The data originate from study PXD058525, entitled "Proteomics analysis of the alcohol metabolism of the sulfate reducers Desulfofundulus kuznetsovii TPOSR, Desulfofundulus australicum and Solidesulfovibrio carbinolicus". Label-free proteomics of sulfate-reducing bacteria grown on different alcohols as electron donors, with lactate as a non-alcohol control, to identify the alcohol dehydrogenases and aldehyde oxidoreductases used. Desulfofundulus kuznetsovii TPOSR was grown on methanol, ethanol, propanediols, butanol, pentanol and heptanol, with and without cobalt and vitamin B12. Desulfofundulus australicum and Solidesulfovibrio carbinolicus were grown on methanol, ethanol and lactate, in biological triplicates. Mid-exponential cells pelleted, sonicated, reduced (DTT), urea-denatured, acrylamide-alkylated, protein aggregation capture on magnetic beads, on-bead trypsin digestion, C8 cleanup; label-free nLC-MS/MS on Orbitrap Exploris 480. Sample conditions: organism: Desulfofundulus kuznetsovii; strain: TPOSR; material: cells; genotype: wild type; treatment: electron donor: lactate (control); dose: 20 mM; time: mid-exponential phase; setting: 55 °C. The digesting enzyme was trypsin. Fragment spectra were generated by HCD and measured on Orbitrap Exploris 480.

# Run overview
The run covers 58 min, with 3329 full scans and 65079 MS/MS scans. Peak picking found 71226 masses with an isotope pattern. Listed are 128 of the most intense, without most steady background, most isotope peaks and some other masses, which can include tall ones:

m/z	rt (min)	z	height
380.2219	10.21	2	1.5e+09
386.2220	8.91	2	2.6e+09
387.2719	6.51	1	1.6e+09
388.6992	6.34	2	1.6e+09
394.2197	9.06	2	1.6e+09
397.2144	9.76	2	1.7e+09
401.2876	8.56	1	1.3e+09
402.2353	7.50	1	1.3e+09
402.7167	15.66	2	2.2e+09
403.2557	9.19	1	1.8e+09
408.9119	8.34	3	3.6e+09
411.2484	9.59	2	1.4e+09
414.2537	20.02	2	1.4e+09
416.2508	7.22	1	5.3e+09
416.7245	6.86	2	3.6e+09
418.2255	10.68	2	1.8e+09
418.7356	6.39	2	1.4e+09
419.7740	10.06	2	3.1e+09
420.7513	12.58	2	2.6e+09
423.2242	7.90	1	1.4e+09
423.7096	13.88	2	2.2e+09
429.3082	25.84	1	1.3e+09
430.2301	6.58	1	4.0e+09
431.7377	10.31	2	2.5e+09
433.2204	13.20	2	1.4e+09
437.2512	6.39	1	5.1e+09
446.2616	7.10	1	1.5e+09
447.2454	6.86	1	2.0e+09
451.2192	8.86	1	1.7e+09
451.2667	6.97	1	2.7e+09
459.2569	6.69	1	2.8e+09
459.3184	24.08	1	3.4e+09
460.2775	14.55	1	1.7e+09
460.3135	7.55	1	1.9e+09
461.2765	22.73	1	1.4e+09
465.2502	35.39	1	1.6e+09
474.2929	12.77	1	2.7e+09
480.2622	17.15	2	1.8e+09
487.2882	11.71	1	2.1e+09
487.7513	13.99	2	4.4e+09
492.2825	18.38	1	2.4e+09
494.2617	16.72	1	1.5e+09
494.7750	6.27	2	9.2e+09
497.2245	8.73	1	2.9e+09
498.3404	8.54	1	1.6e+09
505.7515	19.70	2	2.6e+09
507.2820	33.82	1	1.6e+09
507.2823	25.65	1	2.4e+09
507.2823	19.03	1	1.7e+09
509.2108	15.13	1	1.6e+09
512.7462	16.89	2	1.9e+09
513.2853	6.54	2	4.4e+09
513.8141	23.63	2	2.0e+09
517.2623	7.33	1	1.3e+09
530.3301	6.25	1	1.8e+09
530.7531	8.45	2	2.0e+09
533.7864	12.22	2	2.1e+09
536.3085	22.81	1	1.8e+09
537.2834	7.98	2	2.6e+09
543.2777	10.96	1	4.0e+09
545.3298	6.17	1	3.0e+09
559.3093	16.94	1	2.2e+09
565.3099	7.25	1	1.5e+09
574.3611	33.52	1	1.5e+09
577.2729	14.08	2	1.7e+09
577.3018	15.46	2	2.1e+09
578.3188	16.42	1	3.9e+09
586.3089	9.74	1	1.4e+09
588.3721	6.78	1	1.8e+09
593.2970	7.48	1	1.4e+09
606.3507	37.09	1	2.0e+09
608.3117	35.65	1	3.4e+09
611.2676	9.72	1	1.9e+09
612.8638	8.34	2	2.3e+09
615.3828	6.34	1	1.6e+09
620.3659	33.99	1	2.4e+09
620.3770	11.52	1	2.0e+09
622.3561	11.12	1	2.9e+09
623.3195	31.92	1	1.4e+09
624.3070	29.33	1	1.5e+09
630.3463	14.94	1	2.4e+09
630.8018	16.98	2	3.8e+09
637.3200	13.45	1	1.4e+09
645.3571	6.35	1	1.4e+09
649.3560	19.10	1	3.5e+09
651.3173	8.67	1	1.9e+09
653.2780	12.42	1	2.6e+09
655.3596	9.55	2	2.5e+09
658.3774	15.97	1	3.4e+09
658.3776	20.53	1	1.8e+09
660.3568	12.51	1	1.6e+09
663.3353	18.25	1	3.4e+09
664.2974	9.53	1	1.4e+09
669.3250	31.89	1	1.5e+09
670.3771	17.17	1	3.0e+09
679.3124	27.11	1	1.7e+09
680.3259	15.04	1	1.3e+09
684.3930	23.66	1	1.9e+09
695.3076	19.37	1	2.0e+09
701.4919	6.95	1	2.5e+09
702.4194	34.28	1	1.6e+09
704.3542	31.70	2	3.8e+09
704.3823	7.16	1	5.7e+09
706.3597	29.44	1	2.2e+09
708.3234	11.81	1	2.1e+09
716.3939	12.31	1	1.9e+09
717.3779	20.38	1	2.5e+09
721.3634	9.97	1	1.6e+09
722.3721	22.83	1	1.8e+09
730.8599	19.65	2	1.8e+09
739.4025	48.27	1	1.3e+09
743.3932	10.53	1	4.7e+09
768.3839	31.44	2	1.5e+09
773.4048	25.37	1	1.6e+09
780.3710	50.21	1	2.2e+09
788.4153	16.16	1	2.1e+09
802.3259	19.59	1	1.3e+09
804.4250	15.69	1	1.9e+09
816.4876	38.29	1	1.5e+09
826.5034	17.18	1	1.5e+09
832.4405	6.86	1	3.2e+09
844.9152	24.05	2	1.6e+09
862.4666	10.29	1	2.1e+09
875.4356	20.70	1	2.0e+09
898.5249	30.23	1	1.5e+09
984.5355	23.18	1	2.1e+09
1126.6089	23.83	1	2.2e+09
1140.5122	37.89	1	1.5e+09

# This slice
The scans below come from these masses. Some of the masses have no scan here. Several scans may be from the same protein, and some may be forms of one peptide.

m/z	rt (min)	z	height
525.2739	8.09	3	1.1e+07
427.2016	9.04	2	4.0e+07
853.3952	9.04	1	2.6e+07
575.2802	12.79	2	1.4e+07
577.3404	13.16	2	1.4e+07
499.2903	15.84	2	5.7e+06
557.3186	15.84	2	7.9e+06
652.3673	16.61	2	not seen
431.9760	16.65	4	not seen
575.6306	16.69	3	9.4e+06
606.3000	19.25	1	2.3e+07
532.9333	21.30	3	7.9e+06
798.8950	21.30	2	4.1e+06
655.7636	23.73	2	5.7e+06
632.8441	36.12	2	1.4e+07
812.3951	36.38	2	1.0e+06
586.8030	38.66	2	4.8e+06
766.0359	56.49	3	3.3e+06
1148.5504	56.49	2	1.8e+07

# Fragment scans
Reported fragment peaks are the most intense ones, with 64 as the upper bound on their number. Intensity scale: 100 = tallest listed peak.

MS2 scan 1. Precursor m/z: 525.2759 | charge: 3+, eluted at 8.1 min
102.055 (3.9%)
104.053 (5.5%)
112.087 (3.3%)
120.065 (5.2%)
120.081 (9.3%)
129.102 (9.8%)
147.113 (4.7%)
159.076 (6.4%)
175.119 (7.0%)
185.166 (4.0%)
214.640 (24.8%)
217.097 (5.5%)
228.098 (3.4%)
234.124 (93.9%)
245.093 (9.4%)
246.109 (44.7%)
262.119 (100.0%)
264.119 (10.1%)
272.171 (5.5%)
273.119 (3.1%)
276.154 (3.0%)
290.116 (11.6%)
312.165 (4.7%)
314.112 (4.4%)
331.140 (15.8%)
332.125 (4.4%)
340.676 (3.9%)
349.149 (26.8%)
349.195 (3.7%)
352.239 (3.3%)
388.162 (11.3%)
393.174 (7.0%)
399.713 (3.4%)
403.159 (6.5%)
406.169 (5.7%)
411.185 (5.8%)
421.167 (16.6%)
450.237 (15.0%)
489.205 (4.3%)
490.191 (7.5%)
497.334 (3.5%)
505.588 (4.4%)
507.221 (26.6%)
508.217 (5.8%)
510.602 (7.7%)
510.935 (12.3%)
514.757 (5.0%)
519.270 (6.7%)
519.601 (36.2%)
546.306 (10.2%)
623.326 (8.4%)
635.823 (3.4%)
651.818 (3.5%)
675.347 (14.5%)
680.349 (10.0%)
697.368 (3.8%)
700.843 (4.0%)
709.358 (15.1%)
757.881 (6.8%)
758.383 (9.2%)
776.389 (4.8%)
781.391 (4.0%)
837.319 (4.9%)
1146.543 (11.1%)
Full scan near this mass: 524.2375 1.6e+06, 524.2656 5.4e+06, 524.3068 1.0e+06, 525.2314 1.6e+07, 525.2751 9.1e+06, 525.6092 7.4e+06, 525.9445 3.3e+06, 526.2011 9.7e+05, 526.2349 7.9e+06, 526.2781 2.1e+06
Candidate sequences: {"RFIEETTGPDRPR": "99%"}
Protein: DUF499 domain-containing protein (GFC01_12375, A0A6N7ISI3, Desulfofundulus thermobenzoicus)
Annotation: 175.119 y1 +R | 272.171 y2 +P | 214.640 y3(2+) +R | 697.368 y6 +GPD | 349.195 y6(2+) | 399.713 y7(2+) +T | 450.237 y8(2+) +T | 514.757 y9(2+) +E | 635.823 y11(2+) +IE | 709.358 y12(2+) +F | 546.306 b4 | 675.347 b5 +E | 776.389 b6 +T | 1146.543 b10 | 651.818 b11(2+) +R | 623.326 y5-NH3 | 312.165 y5-NH3(2+) | 680.349 y6-NH3 | 340.676 y6-NH3(2+) | 781.391 y7-NH3 | 700.843 y12-NH3(2+) | 758.383 b6-H2O | 519.270 precursor-H2O(3+) | 519.601 precursor-NH3(3+) | 102.055 immonium E | 112.087 immonium R-NH3 | 120.081 immonium F

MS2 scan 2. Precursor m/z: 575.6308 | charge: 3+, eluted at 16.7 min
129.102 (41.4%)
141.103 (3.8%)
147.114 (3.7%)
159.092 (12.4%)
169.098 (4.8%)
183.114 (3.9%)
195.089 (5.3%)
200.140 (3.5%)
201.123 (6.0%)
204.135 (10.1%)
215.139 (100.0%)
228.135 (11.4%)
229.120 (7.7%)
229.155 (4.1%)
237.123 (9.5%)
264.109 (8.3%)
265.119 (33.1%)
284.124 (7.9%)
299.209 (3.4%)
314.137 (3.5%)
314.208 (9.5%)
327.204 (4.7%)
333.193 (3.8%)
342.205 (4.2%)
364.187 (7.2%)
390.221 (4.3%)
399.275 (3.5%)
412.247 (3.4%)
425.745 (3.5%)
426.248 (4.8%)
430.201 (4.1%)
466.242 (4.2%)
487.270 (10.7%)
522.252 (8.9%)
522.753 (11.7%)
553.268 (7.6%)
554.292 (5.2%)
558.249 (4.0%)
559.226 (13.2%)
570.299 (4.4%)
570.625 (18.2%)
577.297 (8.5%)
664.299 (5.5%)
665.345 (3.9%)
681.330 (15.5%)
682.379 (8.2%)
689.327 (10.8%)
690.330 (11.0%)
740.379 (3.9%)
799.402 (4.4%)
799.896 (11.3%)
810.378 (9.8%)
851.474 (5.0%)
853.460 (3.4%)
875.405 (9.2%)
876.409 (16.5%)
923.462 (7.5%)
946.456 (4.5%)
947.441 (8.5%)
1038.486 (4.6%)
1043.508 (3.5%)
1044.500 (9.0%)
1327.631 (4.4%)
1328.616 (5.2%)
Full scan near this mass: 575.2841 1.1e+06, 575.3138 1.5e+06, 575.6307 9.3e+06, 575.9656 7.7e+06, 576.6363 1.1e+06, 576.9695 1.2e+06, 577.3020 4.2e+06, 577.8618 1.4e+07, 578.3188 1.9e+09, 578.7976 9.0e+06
Candidate sequences: {"KAAKPGEPAWDSPWGK": "99%"}
Protein: Cysteine--tRNA ligase (cysS, A0A1M6G3N2, Desulfofundulus thermosubterraneus)
Annotation: 147.114 y1 +K | 204.135 y2 +G | 390.221 y3 +W | 487.270 y4 +P | 689.327 y6 +DS | 875.405 y7 +W | 946.456 y8 +A | 1043.508 y9 +P | 522.252 y9(2+) | 200.140 b2 +KA | 399.275 b4 +AK | 682.379 b7 +PGE | 425.745 b9(2+) +PA | 129.102 y1-H2O | 183.114 b2-NH3 | 159.092 immonium W

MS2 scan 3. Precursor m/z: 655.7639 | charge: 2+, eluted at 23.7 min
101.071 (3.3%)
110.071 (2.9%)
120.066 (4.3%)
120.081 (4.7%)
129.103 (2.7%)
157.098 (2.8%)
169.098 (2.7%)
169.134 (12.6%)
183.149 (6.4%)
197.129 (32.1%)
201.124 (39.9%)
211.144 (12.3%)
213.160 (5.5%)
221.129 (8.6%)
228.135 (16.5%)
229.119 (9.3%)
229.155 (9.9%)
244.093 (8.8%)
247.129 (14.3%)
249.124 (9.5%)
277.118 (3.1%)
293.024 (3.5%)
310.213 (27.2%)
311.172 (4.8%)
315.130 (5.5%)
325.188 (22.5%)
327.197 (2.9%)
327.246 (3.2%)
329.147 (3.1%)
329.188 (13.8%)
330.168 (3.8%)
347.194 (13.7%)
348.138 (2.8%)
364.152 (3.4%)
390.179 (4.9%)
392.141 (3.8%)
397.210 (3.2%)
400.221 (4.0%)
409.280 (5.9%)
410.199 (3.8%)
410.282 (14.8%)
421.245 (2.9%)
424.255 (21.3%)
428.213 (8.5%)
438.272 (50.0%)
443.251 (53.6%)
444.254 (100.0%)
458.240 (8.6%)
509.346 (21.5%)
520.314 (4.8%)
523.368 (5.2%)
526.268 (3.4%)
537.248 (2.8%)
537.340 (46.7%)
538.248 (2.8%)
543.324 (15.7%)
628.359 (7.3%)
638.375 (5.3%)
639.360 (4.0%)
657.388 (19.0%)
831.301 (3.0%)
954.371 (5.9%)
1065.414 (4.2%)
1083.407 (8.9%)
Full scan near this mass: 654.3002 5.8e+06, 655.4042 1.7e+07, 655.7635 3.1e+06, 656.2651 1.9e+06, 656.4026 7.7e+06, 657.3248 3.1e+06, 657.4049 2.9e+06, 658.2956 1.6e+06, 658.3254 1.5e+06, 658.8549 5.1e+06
Candidate sequences: {"DIEDDGEFHYA": "40%"}
Protein: DUF499 domain-containing protein (GFC01_12375, A0A6N7ISI3, Desulfofundulus thermobenzoicus), if the peptide is right
Annotation: 390.179 y3 +HYA | 537.248 y4 +F | 229.119 b2 +DI | 201.124 a2 | 330.168 a3 | 110.071 immonium H | 120.081 immonium F

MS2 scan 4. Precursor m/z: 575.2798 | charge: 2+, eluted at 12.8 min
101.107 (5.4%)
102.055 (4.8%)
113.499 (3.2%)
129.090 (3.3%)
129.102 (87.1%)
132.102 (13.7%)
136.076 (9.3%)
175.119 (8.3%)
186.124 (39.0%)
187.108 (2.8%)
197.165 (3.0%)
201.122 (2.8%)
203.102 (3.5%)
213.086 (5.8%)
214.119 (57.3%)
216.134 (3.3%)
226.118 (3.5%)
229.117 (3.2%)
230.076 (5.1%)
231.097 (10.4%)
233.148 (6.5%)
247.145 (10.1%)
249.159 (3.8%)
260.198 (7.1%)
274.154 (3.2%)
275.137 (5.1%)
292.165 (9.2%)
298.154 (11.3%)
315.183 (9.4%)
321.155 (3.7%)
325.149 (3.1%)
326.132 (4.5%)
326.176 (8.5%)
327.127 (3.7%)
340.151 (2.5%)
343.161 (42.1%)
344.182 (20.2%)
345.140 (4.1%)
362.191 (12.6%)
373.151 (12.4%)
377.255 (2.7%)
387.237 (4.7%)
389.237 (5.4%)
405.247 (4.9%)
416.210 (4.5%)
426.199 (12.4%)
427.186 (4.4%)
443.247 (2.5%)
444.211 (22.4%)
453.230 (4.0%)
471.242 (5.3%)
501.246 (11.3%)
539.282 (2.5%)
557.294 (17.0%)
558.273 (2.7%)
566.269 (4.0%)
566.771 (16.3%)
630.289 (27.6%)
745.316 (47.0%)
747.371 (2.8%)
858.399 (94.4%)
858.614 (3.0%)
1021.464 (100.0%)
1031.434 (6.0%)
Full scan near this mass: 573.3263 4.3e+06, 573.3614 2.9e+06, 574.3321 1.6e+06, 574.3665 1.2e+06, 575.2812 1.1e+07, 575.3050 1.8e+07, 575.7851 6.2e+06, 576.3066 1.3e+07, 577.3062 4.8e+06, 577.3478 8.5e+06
Candidate sequences: {"KYIDEYYR": "90%"}
Protein: Cysteine--tRNA ligase (cysS, A0A1M6G3N2, Desulfofundulus thermosubterraneus)
Annotation: 175.119 y1 +R | 501.246 y3 +YY | 630.289 y4 +E | 745.316 y5 +D | 858.399 y6 +I | 1021.464 y7 +Y | 292.165 b2 +KY | 405.247 b3 +I | 321.155 y2-NH3 | 274.154 b2-H2O | 275.137 b2-NH3 | 387.237 b3-H2O | 101.107 a1 | 377.255 a3 | 566.771 precursor-NH3(2+) | 201.122 int. ID-CO | 229.117 int. ID | 102.055 immonium E | 136.076 immonium Y

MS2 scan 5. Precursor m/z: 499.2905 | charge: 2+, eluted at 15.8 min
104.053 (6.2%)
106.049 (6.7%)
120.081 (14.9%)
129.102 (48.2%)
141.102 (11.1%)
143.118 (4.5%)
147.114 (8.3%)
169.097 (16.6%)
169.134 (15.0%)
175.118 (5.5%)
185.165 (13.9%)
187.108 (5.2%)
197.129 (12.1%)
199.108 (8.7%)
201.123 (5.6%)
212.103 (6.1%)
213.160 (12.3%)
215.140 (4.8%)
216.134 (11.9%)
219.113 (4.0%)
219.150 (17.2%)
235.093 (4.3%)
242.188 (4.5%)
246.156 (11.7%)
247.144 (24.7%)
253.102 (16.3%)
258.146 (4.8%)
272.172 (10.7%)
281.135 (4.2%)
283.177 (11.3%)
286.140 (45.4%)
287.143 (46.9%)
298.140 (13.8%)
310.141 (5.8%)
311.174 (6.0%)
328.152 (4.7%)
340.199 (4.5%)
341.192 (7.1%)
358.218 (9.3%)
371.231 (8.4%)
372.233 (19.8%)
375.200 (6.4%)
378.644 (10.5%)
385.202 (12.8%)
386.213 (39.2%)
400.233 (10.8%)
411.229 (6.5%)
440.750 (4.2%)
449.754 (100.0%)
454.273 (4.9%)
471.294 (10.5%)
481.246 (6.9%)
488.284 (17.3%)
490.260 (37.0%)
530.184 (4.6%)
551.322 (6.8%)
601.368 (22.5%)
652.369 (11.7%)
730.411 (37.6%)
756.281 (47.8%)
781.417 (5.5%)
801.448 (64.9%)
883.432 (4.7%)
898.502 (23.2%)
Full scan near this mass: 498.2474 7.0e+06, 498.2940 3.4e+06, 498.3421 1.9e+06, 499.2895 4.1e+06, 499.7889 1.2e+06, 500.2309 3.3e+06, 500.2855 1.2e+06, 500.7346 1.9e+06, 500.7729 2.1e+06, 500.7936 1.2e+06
Candidate sequences: {"VPAELIEAR": "99%"}
Protein: DUF499 domain-containing protein (GFC01_12375, A0A6N7ISI3, Desulfofundulus thermobenzoicus)
Annotation: 175.118 y1 +R | 246.156 y2 +A | 375.200 y3 +E | 488.284 y4 +I | 601.368 y5 +L | 730.411 y6 +E | 801.448 y7 +A | 898.502 y8 +P | 449.754 y8(2+) | 197.129 b2 +VP | 440.750 y8-H2O(2+) | 169.134 a2 | 298.140 int. PAE

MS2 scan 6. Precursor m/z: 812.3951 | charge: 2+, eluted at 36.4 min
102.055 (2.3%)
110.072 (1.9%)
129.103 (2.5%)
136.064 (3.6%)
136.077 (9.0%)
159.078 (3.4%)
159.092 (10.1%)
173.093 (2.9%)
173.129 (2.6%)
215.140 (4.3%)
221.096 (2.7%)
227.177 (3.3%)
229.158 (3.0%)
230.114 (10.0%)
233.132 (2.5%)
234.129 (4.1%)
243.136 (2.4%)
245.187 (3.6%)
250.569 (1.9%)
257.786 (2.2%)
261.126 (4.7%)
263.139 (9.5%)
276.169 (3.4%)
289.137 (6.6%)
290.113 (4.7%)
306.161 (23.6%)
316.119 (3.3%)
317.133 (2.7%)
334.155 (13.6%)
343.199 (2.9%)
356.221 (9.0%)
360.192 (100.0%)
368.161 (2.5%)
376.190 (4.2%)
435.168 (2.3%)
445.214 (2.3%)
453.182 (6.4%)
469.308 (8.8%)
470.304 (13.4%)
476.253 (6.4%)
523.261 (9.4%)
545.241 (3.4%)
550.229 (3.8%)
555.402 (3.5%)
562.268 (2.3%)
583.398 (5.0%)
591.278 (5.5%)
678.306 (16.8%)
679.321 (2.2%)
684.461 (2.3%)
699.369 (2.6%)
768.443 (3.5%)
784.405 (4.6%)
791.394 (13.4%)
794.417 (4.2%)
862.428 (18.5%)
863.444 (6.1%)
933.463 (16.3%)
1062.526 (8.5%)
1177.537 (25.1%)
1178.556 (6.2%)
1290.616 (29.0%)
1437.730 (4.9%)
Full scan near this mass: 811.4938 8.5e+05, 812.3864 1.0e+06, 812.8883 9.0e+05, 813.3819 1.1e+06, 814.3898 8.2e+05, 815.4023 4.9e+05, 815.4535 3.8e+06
Candidate sequences: {"WFLDEAALSDAETR": "90%"}
Protein: DUF499 domain-containing protein (GFC01_12375, A0A6N7ISI3, Desulfofundulus thermobenzoicus)
Annotation: 276.169 y2 +TR | 476.253 y4 +AE | 591.278 y5 +D | 678.306 y6 +S | 791.394 y7 +L | 862.428 y8 +A | 933.463 y9 +A | 1062.526 y10 +E | 1177.537 y11 +D | 1290.616 y12 +L | 334.155 b2 +WF | 562.268 b4 +LD | 306.161 a2 | 343.199 int. AALS | 376.190 int. FLD | 102.055 immonium E | 159.092 immonium W

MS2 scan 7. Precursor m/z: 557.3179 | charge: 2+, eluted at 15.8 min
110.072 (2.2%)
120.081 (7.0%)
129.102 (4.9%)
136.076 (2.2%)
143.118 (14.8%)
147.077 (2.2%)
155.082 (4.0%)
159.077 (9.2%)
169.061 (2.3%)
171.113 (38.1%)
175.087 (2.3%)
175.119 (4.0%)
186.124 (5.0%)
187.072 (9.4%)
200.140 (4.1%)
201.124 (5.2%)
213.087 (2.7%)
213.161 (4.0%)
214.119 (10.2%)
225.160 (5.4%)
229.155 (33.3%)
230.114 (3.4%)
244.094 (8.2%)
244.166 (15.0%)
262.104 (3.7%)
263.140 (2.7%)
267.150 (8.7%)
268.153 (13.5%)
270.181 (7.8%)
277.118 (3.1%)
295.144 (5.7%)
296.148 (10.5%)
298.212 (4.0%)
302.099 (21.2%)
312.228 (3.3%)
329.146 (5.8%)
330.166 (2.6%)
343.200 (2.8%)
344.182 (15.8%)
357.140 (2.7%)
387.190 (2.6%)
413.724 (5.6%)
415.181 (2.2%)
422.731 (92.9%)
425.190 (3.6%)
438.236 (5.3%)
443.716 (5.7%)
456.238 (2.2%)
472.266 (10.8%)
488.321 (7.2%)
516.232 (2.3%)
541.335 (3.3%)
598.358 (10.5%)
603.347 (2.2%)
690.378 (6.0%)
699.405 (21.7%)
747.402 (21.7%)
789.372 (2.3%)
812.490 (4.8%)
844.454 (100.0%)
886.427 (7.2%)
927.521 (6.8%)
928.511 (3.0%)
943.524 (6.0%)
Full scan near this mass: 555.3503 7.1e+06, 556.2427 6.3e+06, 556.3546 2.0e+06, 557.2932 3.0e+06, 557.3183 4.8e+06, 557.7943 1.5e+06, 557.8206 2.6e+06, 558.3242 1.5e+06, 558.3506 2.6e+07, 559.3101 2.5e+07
Candidate sequences: {"AVVPGSDVTIR": "99%"}
Protein: 3-phosphoshikimate 1-carboxyvinyltransferase (aroA, A0A1M4VY68, Desulfofundulus australicus)
Annotation: 175.119 y1 +R | 488.321 y4 +VTI | 603.347 y5 +D | 690.378 y6 +S | 747.402 y7 +G | 844.454 y8 +P | 422.731 y8(2+) | 943.524 y9 +V | 472.266 y9(2+) | 171.113 b2 +AV | 270.181 b3 +V | 413.724 y8-H2O(2+) | 143.118 a2 | 155.082 int. PG | 201.124 int. VT | 357.140 int. PGSD

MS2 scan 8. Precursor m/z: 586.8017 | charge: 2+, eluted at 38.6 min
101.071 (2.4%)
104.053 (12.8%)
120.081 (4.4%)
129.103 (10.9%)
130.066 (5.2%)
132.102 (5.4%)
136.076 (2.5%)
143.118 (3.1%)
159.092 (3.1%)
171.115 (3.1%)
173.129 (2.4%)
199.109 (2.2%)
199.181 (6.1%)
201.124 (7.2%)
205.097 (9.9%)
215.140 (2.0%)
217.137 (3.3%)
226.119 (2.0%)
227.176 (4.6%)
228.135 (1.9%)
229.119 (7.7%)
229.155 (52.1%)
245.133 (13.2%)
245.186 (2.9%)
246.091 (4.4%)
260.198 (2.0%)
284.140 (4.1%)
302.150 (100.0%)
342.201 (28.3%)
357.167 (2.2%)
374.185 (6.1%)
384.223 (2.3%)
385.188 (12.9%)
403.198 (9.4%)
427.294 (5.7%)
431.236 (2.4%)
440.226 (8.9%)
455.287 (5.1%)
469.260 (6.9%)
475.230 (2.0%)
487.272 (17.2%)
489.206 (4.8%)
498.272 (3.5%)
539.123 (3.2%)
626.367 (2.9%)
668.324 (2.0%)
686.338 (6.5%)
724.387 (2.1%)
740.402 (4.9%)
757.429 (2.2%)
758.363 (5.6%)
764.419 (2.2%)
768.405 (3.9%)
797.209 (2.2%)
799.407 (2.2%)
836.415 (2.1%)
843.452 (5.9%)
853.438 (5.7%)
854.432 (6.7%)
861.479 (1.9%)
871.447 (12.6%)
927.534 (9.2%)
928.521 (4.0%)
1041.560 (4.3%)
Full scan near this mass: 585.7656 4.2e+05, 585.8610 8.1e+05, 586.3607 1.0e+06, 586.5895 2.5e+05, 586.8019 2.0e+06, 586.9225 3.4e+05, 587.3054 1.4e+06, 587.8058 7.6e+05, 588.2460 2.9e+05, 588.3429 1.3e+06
Candidate sequences: {"MNKLPWTPW": "99%"}
Protein: DUF499 domain-containing protein (GFC01_12375, A0A6N7ISI3, Desulfofundulus thermobenzoicus)
Annotation: 205.097 y1 +W | 302.150 y2 +P | 403.198 y3 +T | 686.338 y5 +PW | 799.407 y6 +L | 1041.560 y8 +NK | 246.091 b2 +MN | 374.185 b3 +K | 487.272 b4 +L | 871.447 b7 +PWT | 284.140 y2-H2O | 385.188 y3-H2O | 668.324 y5-H2O | 469.260 b4-H2O | 853.438 b7-H2O | 854.432 b7-NH3 | 843.452 a7 | 171.115 int. TP-CO | 199.109 int. TP | 498.272 int. LPWT | 104.053 immonium M | 159.092 immonium W

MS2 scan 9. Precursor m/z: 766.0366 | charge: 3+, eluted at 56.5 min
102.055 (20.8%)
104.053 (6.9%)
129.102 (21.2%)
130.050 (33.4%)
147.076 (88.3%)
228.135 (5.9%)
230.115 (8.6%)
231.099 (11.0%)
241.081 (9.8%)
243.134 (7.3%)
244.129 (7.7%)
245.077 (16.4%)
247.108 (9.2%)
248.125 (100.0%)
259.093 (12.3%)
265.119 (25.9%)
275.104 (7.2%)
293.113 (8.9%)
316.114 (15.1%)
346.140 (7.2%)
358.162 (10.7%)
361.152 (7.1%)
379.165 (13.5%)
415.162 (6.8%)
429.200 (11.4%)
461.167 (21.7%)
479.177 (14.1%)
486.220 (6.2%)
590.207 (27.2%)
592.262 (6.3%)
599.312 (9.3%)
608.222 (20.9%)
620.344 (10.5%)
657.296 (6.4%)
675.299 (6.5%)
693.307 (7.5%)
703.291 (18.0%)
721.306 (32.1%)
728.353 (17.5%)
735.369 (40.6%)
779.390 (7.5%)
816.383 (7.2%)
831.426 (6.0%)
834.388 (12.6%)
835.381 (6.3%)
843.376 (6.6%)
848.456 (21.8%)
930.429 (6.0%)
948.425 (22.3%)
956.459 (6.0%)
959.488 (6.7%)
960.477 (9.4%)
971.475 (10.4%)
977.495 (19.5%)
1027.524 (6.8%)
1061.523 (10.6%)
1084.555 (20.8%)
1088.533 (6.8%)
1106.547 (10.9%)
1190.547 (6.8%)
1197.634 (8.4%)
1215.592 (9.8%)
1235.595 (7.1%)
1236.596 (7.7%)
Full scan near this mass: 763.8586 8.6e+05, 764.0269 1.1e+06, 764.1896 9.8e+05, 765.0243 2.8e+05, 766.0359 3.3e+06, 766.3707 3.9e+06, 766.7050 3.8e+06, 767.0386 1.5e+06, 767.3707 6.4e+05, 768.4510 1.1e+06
Candidate sequences: {"EYADEILGGLEEELDKIMTQ": "99%"}
Protein: ATPase (SAMN02745219_02880, A0A1M6KGH9, Desulfofundulus thermosubterraneus)
Annotation: 147.076 y1 +Q | 248.125 y2 +T | 379.165 y3 +M | 620.344 y5 +KI | 735.369 y6 +D | 848.456 y7 +L | 977.495 y8 +E | 1106.547 y9 +E | 1235.595 y10 +E | 293.113 b2 +EY | 479.177 b4 +AD | 608.222 b5 +E | 721.306 b6 +I | 834.388 b7 +L | 948.425 b9 +GG | 1061.523 b10 +L | 1190.547 b11 +E | 130.050 y1-NH3 | 230.115 y2-H2O | 231.099 y2-NH3 | 361.152 y3-H2O | 831.426 y7-NH3 | 960.477 y8-NH3 | 1088.533 y9-H2O | 779.390 y14-H2O(2+) | 275.104 b2-H2O | 346.140 b3-H2O | 461.167 b4-H2O | 590.207 b5-H2O | 703.291 b6-H2O | 816.383 b7-H2O | 930.429 b9-H2O | 102.055 a1 | 265.119 a2 | 693.307 a6 | 228.135 int. LGG | 241.081 int. EE-H2O | 243.134 int. EI | 244.129 int. DK | 245.077 int. DE | 259.093 int. EE | 316.114 int. ADE | 358.162 int. DEI | 429.200 int. ADEI | 104.053 immonium M | 1236.596 y10 13C

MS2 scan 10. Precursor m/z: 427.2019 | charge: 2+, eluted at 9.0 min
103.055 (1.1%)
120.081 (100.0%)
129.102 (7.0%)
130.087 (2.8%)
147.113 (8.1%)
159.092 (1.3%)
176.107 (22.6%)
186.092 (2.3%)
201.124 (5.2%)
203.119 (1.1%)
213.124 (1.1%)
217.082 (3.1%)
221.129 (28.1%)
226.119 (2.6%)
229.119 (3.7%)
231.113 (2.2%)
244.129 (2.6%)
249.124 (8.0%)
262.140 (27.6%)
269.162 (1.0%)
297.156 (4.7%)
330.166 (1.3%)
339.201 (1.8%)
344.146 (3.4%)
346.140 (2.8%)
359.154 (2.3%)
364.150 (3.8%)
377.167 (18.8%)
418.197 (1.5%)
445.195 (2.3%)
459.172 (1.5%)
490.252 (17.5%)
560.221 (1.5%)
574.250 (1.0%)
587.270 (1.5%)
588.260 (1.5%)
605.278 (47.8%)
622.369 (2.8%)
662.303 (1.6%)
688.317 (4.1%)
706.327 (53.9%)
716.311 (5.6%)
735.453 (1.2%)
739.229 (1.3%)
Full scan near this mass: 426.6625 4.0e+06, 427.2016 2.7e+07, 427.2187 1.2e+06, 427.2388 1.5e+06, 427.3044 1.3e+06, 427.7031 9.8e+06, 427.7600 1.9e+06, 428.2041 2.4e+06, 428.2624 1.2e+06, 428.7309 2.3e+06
Candidate sequences: {"FTDIDDK": "99%"}
Protein: Cysteine--tRNA ligase (cysS, A0A1M6G3N2, Desulfofundulus thermosubterraneus)
Annotation: 147.113 y1 +K | 262.140 y2 +D | 377.167 y3 +D | 490.252 y4 +I | 605.278 y5 +D | 706.327 y6 +T | 249.124 b2 +FT | 364.150 b3 +D | 129.102 y1-H2O | 130.087 y1-NH3 | 244.129 y2-H2O | 359.154 y3-H2O | 587.270 y5-H2O | 688.317 y6-H2O | 231.113 b2-H2O | 346.140 b3-H2O | 574.250 b5-H2O | 221.129 a2 | 418.197 precursor-H2O(2+) | 201.124 int. DI-CO | 217.082 int. TD | 229.119 int. DI | 330.166 int. TDI | 344.146 int. DID | 445.195 int. TDID | 459.172 int. DIDD | 120.081 immonium F

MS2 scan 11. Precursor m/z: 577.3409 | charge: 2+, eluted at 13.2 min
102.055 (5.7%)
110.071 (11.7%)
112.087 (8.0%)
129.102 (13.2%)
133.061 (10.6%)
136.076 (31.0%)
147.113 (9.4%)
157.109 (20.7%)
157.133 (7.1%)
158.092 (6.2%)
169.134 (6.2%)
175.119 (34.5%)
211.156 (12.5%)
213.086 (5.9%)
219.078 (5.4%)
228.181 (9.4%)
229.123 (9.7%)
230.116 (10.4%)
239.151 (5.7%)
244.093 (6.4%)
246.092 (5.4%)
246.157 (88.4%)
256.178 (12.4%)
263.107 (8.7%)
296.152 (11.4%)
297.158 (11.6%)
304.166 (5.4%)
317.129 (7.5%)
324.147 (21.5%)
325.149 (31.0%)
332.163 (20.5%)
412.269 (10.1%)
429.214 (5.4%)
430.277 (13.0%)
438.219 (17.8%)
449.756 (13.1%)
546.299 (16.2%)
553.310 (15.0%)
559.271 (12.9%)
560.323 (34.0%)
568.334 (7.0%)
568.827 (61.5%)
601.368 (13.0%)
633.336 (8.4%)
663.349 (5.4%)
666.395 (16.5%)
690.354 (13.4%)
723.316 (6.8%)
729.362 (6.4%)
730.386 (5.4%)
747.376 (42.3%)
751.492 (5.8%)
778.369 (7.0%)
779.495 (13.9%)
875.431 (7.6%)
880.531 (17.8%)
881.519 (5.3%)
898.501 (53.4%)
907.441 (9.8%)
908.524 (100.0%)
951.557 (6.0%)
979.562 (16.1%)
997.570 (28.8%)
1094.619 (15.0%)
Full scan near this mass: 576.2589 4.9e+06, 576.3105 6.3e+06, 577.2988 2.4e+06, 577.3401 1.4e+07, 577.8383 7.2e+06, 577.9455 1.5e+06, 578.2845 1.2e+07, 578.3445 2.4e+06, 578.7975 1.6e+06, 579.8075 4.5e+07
Relative to scan 5, this peptide measures about 156.10 Da heavier. Shared peaks include that scan's y1, y2, y5, y8 and y8(2+).
Candidate sequences: {"RVPAELIEAR": "99%"}
Protein: DUF499 domain-containing protein (GFC01_12375, A0A6N7ISI3, Desulfofundulus thermobenzoicus)
Annotation: 175.119 y1 +R | 246.157 y2 +A | 601.368 y5 +LIE | 898.501 y8 +PAE | 449.756 y8(2+) | 997.570 y9 +V | 256.178 b2 +RV | 553.310 b5 +PAE | 666.395 b6 +L | 908.524 b8 +IE | 979.562 b9 +A | 157.109 y1-H2O | 158.092 y1-NH3 | 239.151 b2-NH3 | 228.181 a2 | 880.531 a8 | 568.334 precursor-H2O(2+) | 568.827 precursor-NH3(2+) | 102.055 immonium E | 112.087 immonium R-NH3

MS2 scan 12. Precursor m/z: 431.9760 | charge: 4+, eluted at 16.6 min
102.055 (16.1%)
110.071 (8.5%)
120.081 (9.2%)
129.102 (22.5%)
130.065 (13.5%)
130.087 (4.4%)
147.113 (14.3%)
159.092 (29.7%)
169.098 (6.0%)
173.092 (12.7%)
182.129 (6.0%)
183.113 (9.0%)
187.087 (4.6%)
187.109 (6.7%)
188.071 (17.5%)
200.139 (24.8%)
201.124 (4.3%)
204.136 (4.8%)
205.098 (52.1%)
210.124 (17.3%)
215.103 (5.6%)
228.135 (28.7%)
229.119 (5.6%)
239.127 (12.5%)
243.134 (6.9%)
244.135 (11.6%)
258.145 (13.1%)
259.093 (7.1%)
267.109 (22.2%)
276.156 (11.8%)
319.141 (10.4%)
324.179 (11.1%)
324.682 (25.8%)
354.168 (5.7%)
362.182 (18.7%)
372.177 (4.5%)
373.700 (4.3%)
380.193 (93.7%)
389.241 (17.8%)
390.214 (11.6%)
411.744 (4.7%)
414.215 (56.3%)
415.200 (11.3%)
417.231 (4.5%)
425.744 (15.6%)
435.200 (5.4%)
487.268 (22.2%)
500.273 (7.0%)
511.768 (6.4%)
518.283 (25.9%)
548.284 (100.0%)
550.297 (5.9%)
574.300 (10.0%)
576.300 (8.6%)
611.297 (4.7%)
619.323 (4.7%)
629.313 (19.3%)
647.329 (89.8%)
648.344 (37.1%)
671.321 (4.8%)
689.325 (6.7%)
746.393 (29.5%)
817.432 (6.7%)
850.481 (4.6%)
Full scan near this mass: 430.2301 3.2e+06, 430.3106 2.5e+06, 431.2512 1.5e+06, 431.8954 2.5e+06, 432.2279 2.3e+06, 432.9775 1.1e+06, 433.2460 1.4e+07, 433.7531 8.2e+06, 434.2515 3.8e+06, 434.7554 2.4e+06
Same neutral mass as scan 2, at another charge and at about the same time. Shared peaks include scan 2's b2, b9(2+), y1, y2, y3, y4 and y6.
Candidate sequences: {"KAAKPGEPAWDSPWGK": "99%"}
Protein: Cysteine--tRNA ligase (cysS, A0A1M6G3N2, Desulfofundulus thermosubterraneus)
Annotation: 147.113 y1 +K | 204.136 y2 +G | 390.214 y3 +W | 487.268 y4 +P | 244.135 y4(2+) | 574.300 y5 +S | 689.325 y6 +D | 200.139 b2 +KA | 228.135 b7(3+) | 850.481 b9 +PA | 425.744 b9(2+) | 576.300 b11(2+) +WD | 129.102 y1-H2O | 130.087 y1-NH3 | 187.109 y2-NH3 | 671.321 y6-H2O | 182.129 b2-H2O | 183.113 b2-NH3 | 417.231 b9-NH3(2+) | 611.297 b12-NH3(2+) | 102.055 immonium E | 159.092 immonium W

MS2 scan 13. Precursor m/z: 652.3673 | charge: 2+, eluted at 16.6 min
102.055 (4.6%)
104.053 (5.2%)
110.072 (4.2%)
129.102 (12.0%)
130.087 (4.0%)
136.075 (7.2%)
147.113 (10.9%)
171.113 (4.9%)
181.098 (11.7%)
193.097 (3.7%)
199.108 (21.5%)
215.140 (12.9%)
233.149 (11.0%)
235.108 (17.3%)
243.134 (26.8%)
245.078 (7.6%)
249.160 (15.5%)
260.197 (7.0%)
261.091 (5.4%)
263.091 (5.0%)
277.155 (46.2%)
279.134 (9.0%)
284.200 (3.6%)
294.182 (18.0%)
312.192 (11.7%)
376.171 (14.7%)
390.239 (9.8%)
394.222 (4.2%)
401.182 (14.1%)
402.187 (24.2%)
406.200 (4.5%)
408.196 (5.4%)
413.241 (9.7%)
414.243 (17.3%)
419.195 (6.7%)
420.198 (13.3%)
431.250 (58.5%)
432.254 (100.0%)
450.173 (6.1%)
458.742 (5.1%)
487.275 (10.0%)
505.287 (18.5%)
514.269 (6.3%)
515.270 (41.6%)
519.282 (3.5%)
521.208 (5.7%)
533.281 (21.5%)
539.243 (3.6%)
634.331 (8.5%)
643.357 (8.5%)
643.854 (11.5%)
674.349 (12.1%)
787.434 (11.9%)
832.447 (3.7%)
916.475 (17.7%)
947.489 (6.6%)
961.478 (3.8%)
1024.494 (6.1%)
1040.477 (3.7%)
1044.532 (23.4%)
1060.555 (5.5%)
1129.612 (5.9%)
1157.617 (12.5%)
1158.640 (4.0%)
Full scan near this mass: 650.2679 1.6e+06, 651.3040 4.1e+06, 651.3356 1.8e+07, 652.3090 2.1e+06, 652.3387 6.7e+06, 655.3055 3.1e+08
Candidate sequences: {"RTSESILEQIK": "75%"}
Protein: Transcriptional regulator, GntR family (SAMN02745219_00333, A0A1M6B7C8, Desulfofundulus thermosubterraneus), if the peptide is right
Annotation: 147.113 y1 +K | 260.197 y2 +I | 674.349 b6 | 787.434 b7 +L | 394.222 b7(2+) | 916.475 b8 +E | 458.742 b8(2+) | 1044.532 b9 +Q | 1157.617 b10 +I | 129.102 y1-H2O | 130.087 y1-NH3 | 1129.612 y10-H2O | 643.357 precursor-H2O(2+) | 643.854 precursor-NH3(2+) | 102.055 immonium E

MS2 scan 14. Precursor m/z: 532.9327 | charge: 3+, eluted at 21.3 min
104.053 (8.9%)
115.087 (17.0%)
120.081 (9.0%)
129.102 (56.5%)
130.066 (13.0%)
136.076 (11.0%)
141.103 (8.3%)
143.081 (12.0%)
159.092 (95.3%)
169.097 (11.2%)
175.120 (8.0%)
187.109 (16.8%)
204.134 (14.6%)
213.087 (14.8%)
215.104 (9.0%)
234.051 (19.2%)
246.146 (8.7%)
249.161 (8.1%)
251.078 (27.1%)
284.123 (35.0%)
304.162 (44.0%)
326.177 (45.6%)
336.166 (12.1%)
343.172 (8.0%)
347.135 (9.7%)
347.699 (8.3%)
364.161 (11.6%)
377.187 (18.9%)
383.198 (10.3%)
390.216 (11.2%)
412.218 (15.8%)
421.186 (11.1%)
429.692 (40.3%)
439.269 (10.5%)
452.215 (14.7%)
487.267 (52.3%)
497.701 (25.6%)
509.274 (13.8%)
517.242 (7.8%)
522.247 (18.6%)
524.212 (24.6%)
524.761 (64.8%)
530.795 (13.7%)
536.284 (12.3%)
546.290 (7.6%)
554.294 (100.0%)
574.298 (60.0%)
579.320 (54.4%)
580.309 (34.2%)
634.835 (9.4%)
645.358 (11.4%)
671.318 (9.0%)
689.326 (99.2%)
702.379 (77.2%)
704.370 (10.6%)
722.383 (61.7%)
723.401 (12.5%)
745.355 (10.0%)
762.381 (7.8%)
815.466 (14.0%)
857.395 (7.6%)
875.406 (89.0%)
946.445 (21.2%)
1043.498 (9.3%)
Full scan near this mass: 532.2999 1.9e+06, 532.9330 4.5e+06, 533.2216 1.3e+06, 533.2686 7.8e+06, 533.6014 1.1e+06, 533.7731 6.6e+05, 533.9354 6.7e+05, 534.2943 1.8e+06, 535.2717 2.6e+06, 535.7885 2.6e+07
Compared with scan 2, the neutral mass is about 128.09 Da lighter. Shared peaks include that scan's y2, y3, y4, y6, y7, y8, y9 and y9(2+). Moved by the same mass: that scan's b7 to 554.294 (b6 here).
Candidate sequences: {"AAKPGEPAWDSPWGK": "99%"}
Protein: Cysteine--tRNA ligase (cysS, A0A1M6G3N2, Desulfofundulus thermosubterraneus)
Annotation: 204.134 y2 +GK | 390.216 y3 +W | 487.267 y4 +P | 574.298 y5 +S | 689.326 y6 +D | 875.406 y7 +W | 946.445 y8 +A | 1043.498 y9 +P | 522.247 y9(2+) | 143.081 b2 +AA | 554.294 b6 | 326.177 b7(2+) +P | 722.383 b8 +A | 129.102 y1-H2O | 187.109 y2-NH3 | 671.318 y6-H2O | 336.166 y6-H2O(2+) | 857.395 y7-H2O | 429.692 y7-NH3(2+) | 536.284 b6-H2O | 704.370 b8-H2O | 115.087 a2 | 141.103 int. PA-CO | 169.097 int. PA | 284.123 int. PGE | 412.218 int. KPGE | 452.215 int. PGEPA | 159.092 immonium W

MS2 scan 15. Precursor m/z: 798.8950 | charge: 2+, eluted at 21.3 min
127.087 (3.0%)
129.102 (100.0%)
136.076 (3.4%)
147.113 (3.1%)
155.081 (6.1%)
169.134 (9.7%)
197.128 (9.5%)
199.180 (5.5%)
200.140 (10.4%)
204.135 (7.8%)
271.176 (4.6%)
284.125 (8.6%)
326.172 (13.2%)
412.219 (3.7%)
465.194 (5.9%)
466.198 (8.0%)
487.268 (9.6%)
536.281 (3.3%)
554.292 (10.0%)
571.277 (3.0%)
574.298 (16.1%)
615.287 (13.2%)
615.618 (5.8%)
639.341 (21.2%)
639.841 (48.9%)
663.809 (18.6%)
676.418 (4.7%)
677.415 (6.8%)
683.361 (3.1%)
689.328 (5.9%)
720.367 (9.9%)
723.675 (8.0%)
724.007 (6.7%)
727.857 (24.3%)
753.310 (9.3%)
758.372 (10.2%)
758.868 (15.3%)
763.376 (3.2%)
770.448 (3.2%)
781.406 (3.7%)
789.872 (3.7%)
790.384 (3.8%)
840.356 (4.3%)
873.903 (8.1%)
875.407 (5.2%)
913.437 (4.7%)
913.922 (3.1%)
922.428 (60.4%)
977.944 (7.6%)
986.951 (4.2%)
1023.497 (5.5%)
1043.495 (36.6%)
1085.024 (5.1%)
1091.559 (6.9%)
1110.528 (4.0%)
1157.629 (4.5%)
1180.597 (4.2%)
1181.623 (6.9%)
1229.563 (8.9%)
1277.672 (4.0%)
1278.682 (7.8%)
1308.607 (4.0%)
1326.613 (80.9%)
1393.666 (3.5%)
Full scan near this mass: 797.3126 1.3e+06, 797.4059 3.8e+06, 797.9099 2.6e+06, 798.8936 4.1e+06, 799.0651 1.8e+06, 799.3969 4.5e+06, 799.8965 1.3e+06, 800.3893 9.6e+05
Same neutral mass as scan 14, in a different charge state and at about the same time. Recurring here: scan 14's b6, b7(2+), y2, y4, y5, y6, y7 and y9.
Candidate sequences: {"AAKPGEPAWDSPWGK": "99%"}
Protein: Cysteine--tRNA ligase (cysS, A0A1M6G3N2, Desulfofundulus thermosubterraneus)
Annotation: 147.113 y1 +K | 204.135 y2 +G | 487.268 y4 +PW | 574.298 y5 +S | 689.328 y6 +D | 875.407 y7 +W | 1043.495 y9 +PA | 1229.563 y11 +GE | 615.287 y11(2+) | 1326.613 y12 +P | 663.809 y12(2+) | 727.857 y13(2+) +K | 763.376 y14(2+) +A | 271.176 b3 +AAK | 554.292 b6 +PGE | 326.172 b7(2+) +P | 1023.497 b10 +AWD | 1110.528 b11 +S | 1393.666 b13 +PW | 129.102 y1-H2O | 1308.607 y12-H2O | 536.281 b6-H2O | 790.384 precursor-NH3(2+) | 284.125 int. PGE | 412.219 int. KPGE

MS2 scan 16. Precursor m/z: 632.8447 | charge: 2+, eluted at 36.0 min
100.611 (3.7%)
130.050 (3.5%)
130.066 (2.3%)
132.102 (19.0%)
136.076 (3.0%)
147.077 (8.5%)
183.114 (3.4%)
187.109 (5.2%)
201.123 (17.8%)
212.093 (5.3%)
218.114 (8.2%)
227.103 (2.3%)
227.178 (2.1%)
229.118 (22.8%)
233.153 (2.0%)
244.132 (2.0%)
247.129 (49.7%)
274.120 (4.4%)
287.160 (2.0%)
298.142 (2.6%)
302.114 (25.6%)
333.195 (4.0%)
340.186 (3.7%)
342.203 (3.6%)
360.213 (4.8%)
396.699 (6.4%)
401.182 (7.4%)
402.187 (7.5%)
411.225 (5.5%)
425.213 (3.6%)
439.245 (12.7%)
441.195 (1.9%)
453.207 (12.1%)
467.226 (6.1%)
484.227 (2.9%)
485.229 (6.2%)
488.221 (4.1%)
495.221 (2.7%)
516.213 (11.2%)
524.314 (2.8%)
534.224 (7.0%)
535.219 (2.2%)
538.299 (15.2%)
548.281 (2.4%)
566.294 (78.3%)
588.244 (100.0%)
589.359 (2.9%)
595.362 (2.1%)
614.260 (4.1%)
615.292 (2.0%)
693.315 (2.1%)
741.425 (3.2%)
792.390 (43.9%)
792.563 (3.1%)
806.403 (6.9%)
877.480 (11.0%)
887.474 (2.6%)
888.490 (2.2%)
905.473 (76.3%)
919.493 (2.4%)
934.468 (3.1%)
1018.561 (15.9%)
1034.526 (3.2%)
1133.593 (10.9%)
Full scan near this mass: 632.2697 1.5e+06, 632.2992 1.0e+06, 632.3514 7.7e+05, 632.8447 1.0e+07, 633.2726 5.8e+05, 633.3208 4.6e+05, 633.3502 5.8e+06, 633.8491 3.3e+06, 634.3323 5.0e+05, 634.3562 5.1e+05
Candidate sequences: {"VSEHLPEIIDL": "99%"}
Protein: Cysteine--tRNA ligase (cysS, A0A1M6G3N2, Desulfofundulus thermosubterraneus)
Annotation: 132.102 y1 +L | 247.129 y2 +D | 360.213 y3 +I | 187.109 b2 +VS | 453.207 b4 +EH | 566.294 b5 +L | 792.390 b7 +PE | 396.699 b7(2+) | 905.473 b8 +I | 1018.561 b9 +I | 1133.593 b10 +D | 229.118 y2-H2O | 342.203 y3-H2O | 298.142 b3-H2O | 548.281 b5-H2O | 887.474 b8-H2O | 425.213 a4 | 538.299 a5 | 877.480 a8 | 227.103 int. PE | 227.178 int. II | 340.186 int. LPE | 467.226 int. SEHL

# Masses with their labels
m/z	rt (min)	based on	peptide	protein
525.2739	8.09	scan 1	RFIEETTGPDRPR	DUF499 domain-containing protein (A0A6N7ISI3)
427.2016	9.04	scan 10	FTDIDDK	cysS
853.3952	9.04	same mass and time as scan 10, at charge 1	FTDIDDK	cysS
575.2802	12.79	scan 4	KYIDEYYR	cysS
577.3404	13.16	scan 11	RVPAELIEAR	DUF499 domain-containing protein (A0A6N7ISI3)
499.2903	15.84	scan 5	VPAELIEAR	DUF499 domain-containing protein (A0A6N7ISI3)
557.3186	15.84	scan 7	AVVPGSDVTIR	aroA
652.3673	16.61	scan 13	RTSESILEQIK (uncertain)	Transcriptional regulator, GntR family (A0A1M6B7C8), if the peptide is right
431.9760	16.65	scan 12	KAAKPGEPAWDSPWGK	cysS
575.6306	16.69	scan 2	KAAKPGEPAWDSPWGK	cysS
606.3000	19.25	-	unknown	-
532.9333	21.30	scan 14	AAKPGEPAWDSPWGK	cysS
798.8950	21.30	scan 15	AAKPGEPAWDSPWGK	cysS
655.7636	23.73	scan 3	DIEDDGEFHYA (only a guess)	DUF499 domain-containing protein (A0A6N7ISI3), if the peptide is right
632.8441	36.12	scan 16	VSEHLPEIIDL	cysS
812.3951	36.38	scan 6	WFLDEAALSDAETR	DUF499 domain-containing protein (A0A6N7ISI3)
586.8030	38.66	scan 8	MNKLPWTPW	DUF499 domain-containing protein (A0A6N7ISI3)
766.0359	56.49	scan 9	EYADEILGGLEEELDKIMTQ	ATPase (A0A1M6KGH9)
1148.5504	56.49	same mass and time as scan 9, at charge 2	EYADEILGGLEEELDKIMTQ	ATPase (A0A1M6KGH9)

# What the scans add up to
- Scans 1, 5, 6, 8 and 11: 5 peptides of DUF499 domain-containing protein (GFC01_12375, A0A6N7ISI3, Desulfofundulus thermobenzoicus). These scans cover residues 1-9, 506-519, 548-557 and 617-629 of its 1104 residues. Scan 3 may belong here too.
- Scans 2, 4, 10, 12, 14, 15 and 16: 5 peptides of Cysteine--tRNA ligase (cysS, A0A1M6G3N2, Desulfofundulus thermosubterraneus). These scans cover residues 66-72, 90-97, 113-123 and 183-198 of its 483 residues.